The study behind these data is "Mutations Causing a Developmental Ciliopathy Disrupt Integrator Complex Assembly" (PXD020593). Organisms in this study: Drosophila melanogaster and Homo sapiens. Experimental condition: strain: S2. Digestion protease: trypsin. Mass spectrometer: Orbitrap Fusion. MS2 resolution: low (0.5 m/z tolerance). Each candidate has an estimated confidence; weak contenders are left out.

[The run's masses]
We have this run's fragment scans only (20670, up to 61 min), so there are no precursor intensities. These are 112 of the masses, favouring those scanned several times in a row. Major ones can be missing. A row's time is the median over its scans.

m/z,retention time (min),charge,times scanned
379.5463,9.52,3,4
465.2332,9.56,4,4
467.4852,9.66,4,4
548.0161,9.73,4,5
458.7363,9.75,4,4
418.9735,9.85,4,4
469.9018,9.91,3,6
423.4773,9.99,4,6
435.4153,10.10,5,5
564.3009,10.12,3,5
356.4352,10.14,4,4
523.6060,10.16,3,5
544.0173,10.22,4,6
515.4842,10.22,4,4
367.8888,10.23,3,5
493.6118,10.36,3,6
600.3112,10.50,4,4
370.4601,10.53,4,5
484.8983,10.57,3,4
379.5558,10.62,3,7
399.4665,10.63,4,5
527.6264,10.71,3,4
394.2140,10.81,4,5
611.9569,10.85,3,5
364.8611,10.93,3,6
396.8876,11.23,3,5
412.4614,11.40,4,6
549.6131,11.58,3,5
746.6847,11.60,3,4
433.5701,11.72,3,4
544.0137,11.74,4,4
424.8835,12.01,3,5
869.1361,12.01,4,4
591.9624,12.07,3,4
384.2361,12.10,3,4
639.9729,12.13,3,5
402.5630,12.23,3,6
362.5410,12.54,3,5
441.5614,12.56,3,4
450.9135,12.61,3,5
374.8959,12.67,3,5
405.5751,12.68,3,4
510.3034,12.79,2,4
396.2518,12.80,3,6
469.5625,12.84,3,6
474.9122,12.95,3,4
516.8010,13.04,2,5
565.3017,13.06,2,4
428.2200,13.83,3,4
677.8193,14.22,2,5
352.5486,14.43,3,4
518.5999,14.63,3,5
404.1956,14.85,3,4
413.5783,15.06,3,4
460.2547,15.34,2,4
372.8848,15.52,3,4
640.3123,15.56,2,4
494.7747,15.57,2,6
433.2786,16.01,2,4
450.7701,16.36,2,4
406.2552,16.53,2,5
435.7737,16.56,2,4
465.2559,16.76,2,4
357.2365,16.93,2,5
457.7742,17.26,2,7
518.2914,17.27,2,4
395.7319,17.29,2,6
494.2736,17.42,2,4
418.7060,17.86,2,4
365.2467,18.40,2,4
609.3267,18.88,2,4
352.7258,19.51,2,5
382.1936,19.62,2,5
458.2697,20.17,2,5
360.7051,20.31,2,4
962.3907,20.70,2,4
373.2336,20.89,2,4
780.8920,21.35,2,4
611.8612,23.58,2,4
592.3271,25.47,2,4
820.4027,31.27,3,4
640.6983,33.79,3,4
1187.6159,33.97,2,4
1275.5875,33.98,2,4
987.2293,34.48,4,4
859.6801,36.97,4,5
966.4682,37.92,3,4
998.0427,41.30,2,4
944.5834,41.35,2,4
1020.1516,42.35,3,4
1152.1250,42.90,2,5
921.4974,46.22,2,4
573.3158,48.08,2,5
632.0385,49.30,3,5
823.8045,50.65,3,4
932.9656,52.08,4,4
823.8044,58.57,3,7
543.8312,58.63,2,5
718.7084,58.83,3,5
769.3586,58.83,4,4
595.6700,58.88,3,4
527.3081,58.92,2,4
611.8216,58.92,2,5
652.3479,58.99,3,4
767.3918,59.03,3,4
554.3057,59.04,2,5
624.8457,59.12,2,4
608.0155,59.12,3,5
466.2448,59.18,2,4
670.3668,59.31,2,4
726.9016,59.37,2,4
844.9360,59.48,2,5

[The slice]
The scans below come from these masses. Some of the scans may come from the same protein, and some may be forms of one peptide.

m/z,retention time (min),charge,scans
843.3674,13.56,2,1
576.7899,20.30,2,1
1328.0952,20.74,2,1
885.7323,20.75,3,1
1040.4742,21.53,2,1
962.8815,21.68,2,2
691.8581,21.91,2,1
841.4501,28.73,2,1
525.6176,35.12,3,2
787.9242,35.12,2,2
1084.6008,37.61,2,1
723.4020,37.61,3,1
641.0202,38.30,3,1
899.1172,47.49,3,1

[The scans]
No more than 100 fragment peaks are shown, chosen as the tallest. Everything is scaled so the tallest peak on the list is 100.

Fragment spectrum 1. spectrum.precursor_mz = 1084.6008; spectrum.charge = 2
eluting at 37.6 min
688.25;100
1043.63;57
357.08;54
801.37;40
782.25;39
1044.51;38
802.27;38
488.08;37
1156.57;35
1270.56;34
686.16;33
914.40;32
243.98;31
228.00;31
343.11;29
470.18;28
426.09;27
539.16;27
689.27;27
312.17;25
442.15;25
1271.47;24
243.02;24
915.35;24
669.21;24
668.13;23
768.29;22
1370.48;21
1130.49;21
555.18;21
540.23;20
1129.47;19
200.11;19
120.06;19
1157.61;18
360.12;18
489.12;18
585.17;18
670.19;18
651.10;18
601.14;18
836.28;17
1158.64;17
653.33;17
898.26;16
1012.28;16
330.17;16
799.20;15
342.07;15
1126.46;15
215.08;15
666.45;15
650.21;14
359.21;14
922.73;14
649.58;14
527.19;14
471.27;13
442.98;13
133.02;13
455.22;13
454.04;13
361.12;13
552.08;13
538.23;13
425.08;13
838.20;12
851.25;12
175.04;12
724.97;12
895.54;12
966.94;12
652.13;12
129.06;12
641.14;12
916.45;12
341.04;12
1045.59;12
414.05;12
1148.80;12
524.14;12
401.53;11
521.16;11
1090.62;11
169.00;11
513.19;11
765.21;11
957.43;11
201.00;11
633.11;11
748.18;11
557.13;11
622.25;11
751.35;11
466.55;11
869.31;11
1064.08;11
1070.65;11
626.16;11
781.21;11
Best candidate: IENLDTLVNLEILSLQANR [very strong, 99%]
Protein: Dynein axonemal assembly factor 1 homolog (sds22, Q9U3W5)
Peak labels: 175.04: y1 | 360.12: y3 | 488.08: y4 | 601.14: y5 | 688.25: y6 | 801.37: y7 | 914.40: y8 | 1043.63: y9 | 1156.57: y10 | 1270.56: y11 | 243.02: b2 | 357.08: b3 | 470.18: b4 | 585.17: b5 | 686.16: b6 | 799.20: b7 | 898.26: b8 | 342.07: y3-H2O | 343.11: y3-NH3 | 668.13: b6-H2O | 669.21: b6-NH3 | 781.21: b7-H2O | 782.25: b7-NH3 | 215.08: a2 | 442.15: a4 | 557.13: a5 | 689.27: y6 M+1 | 915.35: y8 M+1 | 1044.51: y9 M+1 | 1157.61: y10 M+1 | 1271.47: y11 M+1

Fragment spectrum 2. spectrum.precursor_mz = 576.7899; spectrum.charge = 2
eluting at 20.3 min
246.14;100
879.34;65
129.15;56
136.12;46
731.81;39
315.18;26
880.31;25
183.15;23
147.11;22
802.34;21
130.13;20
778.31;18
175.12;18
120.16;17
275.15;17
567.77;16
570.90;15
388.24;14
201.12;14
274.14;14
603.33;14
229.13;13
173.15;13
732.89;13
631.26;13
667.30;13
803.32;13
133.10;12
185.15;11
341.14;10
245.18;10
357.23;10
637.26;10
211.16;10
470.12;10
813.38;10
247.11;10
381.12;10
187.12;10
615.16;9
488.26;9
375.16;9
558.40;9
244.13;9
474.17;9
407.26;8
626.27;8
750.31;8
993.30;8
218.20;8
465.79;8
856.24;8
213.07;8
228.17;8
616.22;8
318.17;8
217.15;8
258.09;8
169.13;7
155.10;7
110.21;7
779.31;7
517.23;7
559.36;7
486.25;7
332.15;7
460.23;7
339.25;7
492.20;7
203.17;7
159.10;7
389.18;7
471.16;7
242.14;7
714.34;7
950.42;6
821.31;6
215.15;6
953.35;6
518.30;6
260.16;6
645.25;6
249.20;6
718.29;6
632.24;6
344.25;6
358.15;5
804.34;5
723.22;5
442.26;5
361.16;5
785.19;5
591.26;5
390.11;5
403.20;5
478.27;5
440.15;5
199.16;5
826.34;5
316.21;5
Best candidate: C(+57.02)ITFNELGAK [very strong, 99%]
Protein: FI16743p1 (Dmel\CG8490, A1Z8X0)
Peak labels: 147.11: y1 | 218.20: y2 | 275.15: y3 | 388.24: y4 | 517.23: y5 | 631.26: y6 | 778.31: y7 | 879.34: y8 | 274.14: b2 | 375.16: b3 | 129.15: y1-H2O | 201.12: y2-NH3 | 258.09: y3-NH3 | 357.23: b3-H2O | 133.10: a1 | 246.14: a2 | 567.77: precursor-H2O^2 | 120.16: imm F | 632.24: y6 M+1 | 779.31: y7 M+1 | 880.31: y8 M+1

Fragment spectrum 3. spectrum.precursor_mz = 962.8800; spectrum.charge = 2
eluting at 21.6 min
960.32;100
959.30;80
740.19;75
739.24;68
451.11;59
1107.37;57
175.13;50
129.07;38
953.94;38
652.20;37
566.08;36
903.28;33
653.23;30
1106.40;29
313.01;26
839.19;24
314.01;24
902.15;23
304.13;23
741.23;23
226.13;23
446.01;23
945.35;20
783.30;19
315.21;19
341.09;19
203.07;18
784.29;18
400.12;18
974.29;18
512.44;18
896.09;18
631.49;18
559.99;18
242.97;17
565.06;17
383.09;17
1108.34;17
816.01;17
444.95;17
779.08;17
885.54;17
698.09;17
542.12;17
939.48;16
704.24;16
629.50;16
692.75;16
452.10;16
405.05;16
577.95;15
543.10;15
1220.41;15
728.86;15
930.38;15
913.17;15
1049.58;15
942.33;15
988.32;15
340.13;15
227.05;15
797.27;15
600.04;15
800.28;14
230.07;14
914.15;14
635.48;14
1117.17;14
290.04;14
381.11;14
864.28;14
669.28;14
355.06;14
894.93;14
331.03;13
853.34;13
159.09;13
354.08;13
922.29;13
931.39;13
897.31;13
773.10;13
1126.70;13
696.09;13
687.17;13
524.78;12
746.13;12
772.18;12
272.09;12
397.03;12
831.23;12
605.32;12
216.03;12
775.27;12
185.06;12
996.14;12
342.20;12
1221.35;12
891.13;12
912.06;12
Best candidate: none found

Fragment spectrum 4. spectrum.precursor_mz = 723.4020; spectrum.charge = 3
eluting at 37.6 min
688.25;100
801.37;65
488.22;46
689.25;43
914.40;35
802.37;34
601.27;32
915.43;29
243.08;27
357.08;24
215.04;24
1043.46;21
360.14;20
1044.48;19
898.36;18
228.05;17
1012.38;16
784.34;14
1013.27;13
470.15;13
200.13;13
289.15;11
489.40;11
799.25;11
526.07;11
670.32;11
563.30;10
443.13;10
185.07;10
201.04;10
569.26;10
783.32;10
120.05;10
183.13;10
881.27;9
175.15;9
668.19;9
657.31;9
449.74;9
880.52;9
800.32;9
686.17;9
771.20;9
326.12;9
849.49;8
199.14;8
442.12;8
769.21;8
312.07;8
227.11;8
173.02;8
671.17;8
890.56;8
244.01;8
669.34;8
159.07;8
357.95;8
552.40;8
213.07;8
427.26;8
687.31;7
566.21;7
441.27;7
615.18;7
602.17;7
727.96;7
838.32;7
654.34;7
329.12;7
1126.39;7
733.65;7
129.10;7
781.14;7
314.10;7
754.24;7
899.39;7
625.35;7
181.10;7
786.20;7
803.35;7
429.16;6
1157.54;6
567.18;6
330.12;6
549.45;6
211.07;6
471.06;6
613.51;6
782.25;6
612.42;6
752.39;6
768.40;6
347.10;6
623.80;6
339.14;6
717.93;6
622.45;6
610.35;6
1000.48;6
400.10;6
The same neutral mass as scan 1, at another charge and at about the same time. Recurring here: scan 1's y1, y3, y4, y5, y6, y7, y8 and y9.
Best candidate: IENLDTLVNLEILSLQANR [very strong, 99%]
Protein: Dynein axonemal assembly factor 1 homolog (sds22, Q9U3W5)
Peak labels: 175.15: y1 | 289.15: y2 | 360.14: y3 | 488.22: y4 | 601.27: y5 | 688.25: y6 | 801.37: y7 | 914.40: y8 | 1043.46: y9 | 243.08: b2 | 357.08: b3 | 470.15: b4 | 686.17: b6 | 799.25: b7 | 898.36: b8 | 1012.38: b9 | 563.30: b10^2 | 670.32: y6-H2O | 339.14: b3-H2O | 668.19: b6-H2O | 881.27: b8-NH3 | 215.04: a2 | 329.12: a3 | 783.32: y7-H2O or y14-H2O^2 | 784.34: b14^2 or y7-NH3 | 357.95: b3 M+1 | 489.40: y4 M+1 | 602.17: y5 M+1 | 689.25: y6 M+1 | 802.37: y7 M+1 | 899.39: b8 M+1 | 1013.27: b9 M+1

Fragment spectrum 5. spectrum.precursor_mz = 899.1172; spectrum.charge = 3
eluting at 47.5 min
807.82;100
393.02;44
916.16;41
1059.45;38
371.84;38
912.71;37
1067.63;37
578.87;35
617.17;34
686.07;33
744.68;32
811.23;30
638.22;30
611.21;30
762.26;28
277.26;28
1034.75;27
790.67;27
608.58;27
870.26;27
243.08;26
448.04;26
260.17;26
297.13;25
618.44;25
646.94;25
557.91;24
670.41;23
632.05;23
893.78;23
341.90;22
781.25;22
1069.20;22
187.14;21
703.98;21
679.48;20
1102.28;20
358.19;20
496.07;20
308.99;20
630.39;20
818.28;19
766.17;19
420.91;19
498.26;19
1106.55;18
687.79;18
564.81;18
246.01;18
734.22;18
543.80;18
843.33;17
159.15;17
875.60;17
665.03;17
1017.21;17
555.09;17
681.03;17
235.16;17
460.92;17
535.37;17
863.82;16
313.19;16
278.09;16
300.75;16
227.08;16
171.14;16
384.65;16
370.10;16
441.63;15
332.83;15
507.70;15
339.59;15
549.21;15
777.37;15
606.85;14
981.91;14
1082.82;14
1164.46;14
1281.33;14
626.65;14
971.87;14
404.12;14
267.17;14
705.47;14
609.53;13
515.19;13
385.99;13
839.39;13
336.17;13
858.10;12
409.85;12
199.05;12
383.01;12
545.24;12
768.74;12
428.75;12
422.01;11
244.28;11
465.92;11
Best candidate: none found

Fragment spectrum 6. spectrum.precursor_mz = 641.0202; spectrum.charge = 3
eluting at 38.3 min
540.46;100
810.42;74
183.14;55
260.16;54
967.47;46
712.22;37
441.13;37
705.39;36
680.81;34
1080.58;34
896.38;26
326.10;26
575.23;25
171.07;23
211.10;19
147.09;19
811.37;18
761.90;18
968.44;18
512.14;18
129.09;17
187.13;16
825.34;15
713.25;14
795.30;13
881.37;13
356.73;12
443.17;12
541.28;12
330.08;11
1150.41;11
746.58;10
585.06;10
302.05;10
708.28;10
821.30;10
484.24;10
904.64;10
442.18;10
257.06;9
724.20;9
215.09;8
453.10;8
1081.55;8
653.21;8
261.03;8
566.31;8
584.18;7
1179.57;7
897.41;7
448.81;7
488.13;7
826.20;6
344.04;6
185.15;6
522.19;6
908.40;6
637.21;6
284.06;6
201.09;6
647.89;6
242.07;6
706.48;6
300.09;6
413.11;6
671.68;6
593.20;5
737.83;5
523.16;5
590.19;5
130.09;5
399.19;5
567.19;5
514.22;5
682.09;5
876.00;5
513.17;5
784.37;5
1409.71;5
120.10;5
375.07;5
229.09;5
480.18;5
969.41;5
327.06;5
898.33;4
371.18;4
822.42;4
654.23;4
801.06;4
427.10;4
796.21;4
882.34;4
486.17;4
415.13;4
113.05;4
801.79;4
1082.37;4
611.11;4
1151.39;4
Best candidate: LGMPIDDVIAAIHSLDLK [very strong, 99%]
Protein: Formin-like protein (Frl, Q9VUC6)
Peak labels: 147.09: y1 | 260.16: y2 | 375.07: y3 | 488.13: y4 | 575.23: y5 | 712.22: y6 | 356.73: y6^2 | 825.34: y7 | 896.38: y8 | 448.81: y8^2 | 967.47: y9 | 1080.58: y10 | 1179.57: y11 | 590.19: y11^2 | 647.89: y12^2 | 1409.71: y13 | 705.39: y13^2 | 761.90: y14^2 | 810.42: y15^2 | 876.00: y16^2 | 904.64: y17^2 | 171.07: b2 | 302.05: b3 | 399.19: b4 | 512.14: b5 | 129.09: y1-H2O | 242.07: y2-H2O | 284.06: b3-H2O | 724.20: b7-H2O | 708.28: b14-H2O^2 | 484.24: y9^2 or a5 | 713.25: y6 M+1 | 826.20: y7 M+1 | 897.41: y8 M+1 | 968.44: y9 M+1 | 1081.55: y10 M+1

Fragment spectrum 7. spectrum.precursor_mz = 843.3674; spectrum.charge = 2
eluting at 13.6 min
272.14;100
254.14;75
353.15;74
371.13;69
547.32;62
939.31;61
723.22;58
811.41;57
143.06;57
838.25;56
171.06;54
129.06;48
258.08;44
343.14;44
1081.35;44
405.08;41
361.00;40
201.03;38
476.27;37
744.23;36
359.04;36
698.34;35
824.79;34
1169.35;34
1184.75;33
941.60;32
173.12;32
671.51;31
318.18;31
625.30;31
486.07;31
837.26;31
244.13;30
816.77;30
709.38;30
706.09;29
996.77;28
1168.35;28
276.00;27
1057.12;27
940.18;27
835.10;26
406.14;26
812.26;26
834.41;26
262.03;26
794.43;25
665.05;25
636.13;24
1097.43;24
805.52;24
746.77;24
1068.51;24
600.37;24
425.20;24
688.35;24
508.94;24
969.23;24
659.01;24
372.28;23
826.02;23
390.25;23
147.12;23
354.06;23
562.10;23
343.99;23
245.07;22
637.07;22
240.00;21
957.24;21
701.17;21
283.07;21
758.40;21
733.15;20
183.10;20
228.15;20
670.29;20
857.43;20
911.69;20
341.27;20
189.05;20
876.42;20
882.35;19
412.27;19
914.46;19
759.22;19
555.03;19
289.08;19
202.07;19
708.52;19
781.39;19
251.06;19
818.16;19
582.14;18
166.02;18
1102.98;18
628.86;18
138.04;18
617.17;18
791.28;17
Best candidate: TSSINDETDSGPGYSR [very strong, 99%]
Protein: MIP06744p (raptor-RA, C3KKC3)
Peak labels: 262.03: y2 | 425.20: y3 | 636.13: y6 | 723.22: y7 | 838.25: y8 | 939.31: y9 | 1068.51: y10 | 189.05: b2 | 276.00: b3 | 171.06: b2-H2O | 258.08: b3-H2O | 371.13: b4-H2O | 486.07: b5-NH3 | 834.41: precursor-H2O^2 | 372.28: b4-H2O M+1 | 940.18: y9 M+1

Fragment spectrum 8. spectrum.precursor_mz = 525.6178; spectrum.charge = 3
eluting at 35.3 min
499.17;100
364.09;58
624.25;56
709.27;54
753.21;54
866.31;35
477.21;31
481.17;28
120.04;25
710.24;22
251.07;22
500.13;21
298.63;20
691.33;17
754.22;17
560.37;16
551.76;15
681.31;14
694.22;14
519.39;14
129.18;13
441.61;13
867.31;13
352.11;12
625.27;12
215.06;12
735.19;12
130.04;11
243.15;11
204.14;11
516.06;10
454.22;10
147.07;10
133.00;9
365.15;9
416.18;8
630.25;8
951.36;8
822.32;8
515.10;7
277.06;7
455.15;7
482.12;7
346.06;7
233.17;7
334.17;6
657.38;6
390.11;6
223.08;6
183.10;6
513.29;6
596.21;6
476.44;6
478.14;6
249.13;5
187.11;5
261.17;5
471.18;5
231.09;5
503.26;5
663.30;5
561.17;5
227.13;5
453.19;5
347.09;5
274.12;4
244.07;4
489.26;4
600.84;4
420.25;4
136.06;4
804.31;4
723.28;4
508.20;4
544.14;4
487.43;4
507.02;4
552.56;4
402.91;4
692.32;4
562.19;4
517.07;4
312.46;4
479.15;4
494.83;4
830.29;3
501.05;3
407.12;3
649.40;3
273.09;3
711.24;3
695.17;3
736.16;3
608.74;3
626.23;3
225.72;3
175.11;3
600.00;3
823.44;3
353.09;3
Best candidate: HLTFPLLEFLC(+57.02)GK [very strong, 99%]
Protein: Eukaryotic translation initiation factor 3 subunit E (eIF3e, O77410)
Peak labels: 147.07: y1 | 204.14: y2 | 364.09: y3 | 477.21: y4 | 624.25: y5 | 753.21: y6 | 866.31: y7 | 251.07: b2 | 352.11: b3 | 499.17: b4 | 596.21: b5 | 298.63: b5^2 | 709.27: b6 | 822.32: b7 | 951.36: b8 | 691.33: b6-H2O | 223.08: a2 | 481.17: b4-H2O or y8-H2O^2 | 120.04: imm F | 353.09: b3 M+1 | 365.15: y3 M+1 | 478.14: y4 M+1 | 500.13: b4 M+1 | 625.27: y5 M+1 | 692.32: b6-H2O M+1 | 710.24: b6 M+1 | 754.22: y6 M+1 | 823.44: b7 M+1 | 867.31: y7 M+1

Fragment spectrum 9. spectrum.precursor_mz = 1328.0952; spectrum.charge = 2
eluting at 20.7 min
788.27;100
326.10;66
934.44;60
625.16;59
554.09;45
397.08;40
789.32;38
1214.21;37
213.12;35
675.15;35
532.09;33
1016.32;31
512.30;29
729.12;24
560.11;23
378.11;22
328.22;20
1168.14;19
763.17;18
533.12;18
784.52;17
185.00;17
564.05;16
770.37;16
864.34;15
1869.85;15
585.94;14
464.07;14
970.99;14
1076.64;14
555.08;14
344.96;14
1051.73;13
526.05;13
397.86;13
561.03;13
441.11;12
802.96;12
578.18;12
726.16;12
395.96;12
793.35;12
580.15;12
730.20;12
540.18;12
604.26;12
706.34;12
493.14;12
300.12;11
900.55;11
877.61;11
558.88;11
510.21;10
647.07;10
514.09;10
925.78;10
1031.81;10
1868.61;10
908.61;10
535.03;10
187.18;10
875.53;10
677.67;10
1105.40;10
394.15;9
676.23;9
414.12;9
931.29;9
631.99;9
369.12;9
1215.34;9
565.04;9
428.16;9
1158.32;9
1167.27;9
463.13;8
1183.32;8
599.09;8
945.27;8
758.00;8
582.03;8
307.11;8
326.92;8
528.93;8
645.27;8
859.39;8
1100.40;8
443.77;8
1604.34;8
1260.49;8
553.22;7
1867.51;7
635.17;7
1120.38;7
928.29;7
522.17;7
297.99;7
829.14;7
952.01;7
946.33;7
Best candidate: IDPDLAYPC(+57.02)TSGQANTSTGAAADGSSK [very strong, 99%]
Protein: FI16743p1 (Dmel\CG8490, A1Z8X0)
Peak labels: 378.11: y4 | 493.14: y5 | 564.05: y6 | 635.17: y7 | 706.34: y8 | 763.17: y9 | 864.34: y10 | 1867.51: y20 | 934.44: y20^2 | 1016.32: y21^2 | 1214.21: y25^2 | 326.10: b3 | 441.11: b4 | 554.09: b5 | 625.16: b6 | 788.27: b7 | 770.37: b7-H2O | 297.99: a3 | 526.05: a5 | 555.08: b5 M+1 | 789.32: b7 M+1 | 1868.61: y20 M+1

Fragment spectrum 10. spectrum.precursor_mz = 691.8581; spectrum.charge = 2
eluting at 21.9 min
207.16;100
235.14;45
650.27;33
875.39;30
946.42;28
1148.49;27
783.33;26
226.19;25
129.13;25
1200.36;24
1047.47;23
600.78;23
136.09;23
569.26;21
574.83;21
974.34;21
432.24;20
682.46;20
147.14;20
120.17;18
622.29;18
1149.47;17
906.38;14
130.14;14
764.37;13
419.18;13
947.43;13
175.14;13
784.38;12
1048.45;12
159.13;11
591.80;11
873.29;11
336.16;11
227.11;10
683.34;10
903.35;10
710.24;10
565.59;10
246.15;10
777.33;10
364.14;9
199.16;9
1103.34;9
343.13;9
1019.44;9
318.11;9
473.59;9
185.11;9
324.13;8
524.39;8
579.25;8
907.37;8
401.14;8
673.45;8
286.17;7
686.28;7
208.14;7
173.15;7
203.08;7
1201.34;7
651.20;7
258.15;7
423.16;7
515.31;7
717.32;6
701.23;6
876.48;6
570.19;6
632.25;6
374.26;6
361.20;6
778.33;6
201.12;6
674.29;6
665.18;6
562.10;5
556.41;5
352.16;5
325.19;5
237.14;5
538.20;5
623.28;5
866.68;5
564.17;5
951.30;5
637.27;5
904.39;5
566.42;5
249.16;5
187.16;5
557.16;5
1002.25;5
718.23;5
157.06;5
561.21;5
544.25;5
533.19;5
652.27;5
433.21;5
Best candidate: YAELESESLTLK [very strong, 98%]
Protein: Formin-like protein (Frl, Q9VUC6)
Peak labels: 147.14: y1 | 361.20: y3 | 561.21: y5 | 777.33: y7 | 906.38: y8 | 1019.44: y9 | 1148.49: y10 | 574.83: y10^2 | 235.14: b2 | 364.14: b3 | 129.13: y1-H2O | 343.13: y3-H2O | 544.25: y5-NH3 | 207.16: a2 | 336.16: a3 | 778.33: y7 M+1 | 907.37: y8 M+1 | 1149.47: y10 M+1

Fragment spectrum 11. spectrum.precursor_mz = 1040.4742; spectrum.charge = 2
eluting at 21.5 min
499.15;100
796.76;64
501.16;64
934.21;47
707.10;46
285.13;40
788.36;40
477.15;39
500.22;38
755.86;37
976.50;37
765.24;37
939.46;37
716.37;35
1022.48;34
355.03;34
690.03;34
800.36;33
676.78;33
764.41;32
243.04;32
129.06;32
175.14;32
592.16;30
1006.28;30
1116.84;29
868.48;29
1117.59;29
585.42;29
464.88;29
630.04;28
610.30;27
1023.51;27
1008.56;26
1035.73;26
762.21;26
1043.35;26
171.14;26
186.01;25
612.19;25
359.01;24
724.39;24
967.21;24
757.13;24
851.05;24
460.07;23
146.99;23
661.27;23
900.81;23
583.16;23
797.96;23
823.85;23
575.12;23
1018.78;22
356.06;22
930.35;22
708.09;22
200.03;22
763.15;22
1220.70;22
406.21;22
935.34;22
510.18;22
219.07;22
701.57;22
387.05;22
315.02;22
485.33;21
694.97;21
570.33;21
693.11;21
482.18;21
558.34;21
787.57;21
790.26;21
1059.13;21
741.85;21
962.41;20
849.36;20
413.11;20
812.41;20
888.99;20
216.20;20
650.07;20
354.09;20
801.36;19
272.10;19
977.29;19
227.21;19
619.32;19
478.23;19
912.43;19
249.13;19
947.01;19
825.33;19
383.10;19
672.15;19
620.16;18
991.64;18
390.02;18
Best candidate: GLNAGNTMTSQANIDDGSWK [very strong, 99%]
Protein: Chip, isoform B (Chi, Q7KVG9)
Peak labels: 146.99: y1 | 477.15: y4 | 592.16: y5 | 707.10: y6 | 934.21: y8 | 661.27: y12^2 | 171.14: b2 | 285.13: b3 | 413.11: b5 | 129.06: y1-H2O | 315.02: y2-H2O | 575.12: y5-NH3 | 510.18: b6-NH3 | 610.30: b7-H2O | 930.35: b10-NH3 | 499.15: a6 | 708.09: y6 M+1 | 935.34: y8 M+1

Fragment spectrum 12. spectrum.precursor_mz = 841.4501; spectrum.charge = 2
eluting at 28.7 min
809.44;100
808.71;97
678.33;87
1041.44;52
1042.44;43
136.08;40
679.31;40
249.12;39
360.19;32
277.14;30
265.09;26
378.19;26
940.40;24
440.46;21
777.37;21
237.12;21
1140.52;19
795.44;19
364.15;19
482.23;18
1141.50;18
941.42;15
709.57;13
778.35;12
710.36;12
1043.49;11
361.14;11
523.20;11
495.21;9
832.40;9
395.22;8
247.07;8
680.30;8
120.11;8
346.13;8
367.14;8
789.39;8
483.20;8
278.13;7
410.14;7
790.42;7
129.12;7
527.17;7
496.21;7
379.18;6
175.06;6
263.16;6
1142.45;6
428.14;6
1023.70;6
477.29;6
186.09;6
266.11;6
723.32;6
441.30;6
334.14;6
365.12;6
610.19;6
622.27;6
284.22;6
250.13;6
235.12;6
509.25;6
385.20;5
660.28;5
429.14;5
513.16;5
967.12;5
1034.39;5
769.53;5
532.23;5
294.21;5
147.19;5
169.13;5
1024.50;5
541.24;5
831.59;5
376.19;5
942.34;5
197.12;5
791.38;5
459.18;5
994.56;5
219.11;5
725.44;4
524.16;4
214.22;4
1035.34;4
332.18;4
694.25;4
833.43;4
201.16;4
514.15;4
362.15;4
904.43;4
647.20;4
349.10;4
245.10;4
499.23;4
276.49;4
Best candidate: unidentified

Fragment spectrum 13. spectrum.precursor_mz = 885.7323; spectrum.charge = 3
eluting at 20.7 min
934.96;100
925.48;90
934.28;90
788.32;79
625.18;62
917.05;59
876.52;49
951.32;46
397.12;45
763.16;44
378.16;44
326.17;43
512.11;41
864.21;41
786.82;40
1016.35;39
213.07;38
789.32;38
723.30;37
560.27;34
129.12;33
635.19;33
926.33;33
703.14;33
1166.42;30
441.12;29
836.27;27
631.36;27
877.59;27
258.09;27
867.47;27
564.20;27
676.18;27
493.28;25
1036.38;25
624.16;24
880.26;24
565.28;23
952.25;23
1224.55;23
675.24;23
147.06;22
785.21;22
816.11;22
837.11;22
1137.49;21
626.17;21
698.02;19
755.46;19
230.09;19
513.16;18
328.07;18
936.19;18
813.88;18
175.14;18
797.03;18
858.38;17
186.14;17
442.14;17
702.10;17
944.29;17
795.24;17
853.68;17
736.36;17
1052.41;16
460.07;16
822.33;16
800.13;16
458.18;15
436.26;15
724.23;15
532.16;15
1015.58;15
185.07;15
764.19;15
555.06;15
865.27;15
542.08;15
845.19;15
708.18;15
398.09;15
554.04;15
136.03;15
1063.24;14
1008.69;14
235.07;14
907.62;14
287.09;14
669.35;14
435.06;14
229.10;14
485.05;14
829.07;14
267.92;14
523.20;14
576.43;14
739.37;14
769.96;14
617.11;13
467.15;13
Same neutral mass as scan 9, at another charge and at about the same time. Recurring here: scan 9's y4, y5, y6, y7, y9, y10, y20^2 and y21^2.
Best candidate: IDPDLAYPC(+57.02)TSGQANTSTGAAADGSSK [very strong, 99%]
Protein: FI16743p1 (Dmel\CG8490, A1Z8X0)
Peak labels: 147.06: y1 | 378.16: y4 | 493.28: y5 | 564.20: y6 | 635.19: y7 | 763.16: y9 | 864.21: y10 | 951.32: y11 | 1052.41: y12 | 1166.42: y13 | 755.46: y17^2 | 934.28: y20^2 | 1016.35: y21^2 | 229.10: b2 | 326.17: b3 | 441.12: b4 | 625.18: b6 | 788.32: b7 | 736.36: b14-H2O^2 | 136.03: imm Y | 626.17: b6 M+1 | 764.19: y9 M+1 | 789.32: b7 M+1 | 865.27: y10 M+1 | 952.25: y11 M+1

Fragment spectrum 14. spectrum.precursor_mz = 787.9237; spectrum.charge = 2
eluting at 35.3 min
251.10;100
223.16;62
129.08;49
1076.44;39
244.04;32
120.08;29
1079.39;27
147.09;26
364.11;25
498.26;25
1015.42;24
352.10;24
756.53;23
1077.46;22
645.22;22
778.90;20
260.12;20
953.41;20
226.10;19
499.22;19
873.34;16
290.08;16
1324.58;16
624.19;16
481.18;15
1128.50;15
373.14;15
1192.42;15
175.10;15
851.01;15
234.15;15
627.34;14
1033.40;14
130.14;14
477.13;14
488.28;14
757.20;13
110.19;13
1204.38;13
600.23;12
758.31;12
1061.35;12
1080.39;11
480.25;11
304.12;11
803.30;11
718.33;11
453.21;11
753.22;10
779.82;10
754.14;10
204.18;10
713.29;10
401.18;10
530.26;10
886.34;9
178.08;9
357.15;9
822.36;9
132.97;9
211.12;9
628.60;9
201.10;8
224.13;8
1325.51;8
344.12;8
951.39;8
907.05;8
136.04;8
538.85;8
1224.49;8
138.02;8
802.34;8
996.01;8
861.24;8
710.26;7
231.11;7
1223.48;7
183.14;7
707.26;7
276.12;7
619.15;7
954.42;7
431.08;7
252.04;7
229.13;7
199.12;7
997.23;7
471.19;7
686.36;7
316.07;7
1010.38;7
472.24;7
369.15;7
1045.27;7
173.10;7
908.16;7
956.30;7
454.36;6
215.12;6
The same neutral mass as scan 8, at another charge and at about the same time. Shared peaks include scan 8's b7, b8, y1, y2, y3, y4, y5 and y6.
Best candidate: HLTFPLLEFLC(+57.02)GK [very strong, 99%]
Protein: Eukaryotic translation initiation factor 3 subunit E (eIF3e, O77410)
Peak labels: 147.09: y1 | 204.18: y2 | 364.11: y3 | 477.13: y4 | 624.19: y5 | 753.22: y6 | 1076.44: y9 | 538.85: y9^2 | 1223.48: y10 | 1324.58: y11 | 251.10: b2 | 352.10: b3 | 499.22: b4 | 822.36: b7 | 951.39: b8 | 686.36: b11^2 | 129.08: y1-H2O | 481.18: b4-H2O | 223.16: a2 | 471.19: a4 | 778.90: precursor-H2O^2 | 120.08: imm F | 1077.46: y9 M+1 | 1325.51: y11 M+1

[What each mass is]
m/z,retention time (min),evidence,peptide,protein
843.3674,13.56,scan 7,TSSINDETDSGPGYSR,raptor-RA
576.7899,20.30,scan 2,C(+57.02)ITFNELGAK,FI16743p1 (A1Z8X0)
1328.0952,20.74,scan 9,IDPDLAYPC(+57.02)TSGQANTSTGAAADGSSK,FI16743p1 (A1Z8X0)
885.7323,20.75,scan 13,IDPDLAYPC(+57.02)TSGQANTSTGAAADGSSK,FI16743p1 (A1Z8X0)
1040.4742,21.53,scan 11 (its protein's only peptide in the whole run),GLNAGNTMTSQANIDDGSWK,Chi (rests on one peptide)
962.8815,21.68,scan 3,unknown,-
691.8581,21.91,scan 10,YAELESESLTLK,Frl
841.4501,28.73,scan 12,unknown,-
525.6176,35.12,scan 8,HLTFPLLEFLC(+57.02)GK,eIF3e
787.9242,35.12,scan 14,HLTFPLLEFLC(+57.02)GK,eIF3e
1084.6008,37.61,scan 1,IENLDTLVNLEILSLQANR,sds22
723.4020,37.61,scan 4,IENLDTLVNLEILSLQANR,sds22
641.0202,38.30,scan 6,LGMPIDDVIAAIHSLDLK,Frl
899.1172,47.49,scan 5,unknown,-

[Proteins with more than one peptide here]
- Scans 2, 9 and 13: 2 peptides of FI16743p1 (Dmel\CG8490, A1Z8X0). These scans cover residues 21-30 and 37-63 of its 211 residues.
- Scans 6 and 10: 2 peptides of Formin-like protein (Frl, Q9VUC6). These scans cover residues 513-524 and 787-804 of its 1183 residues.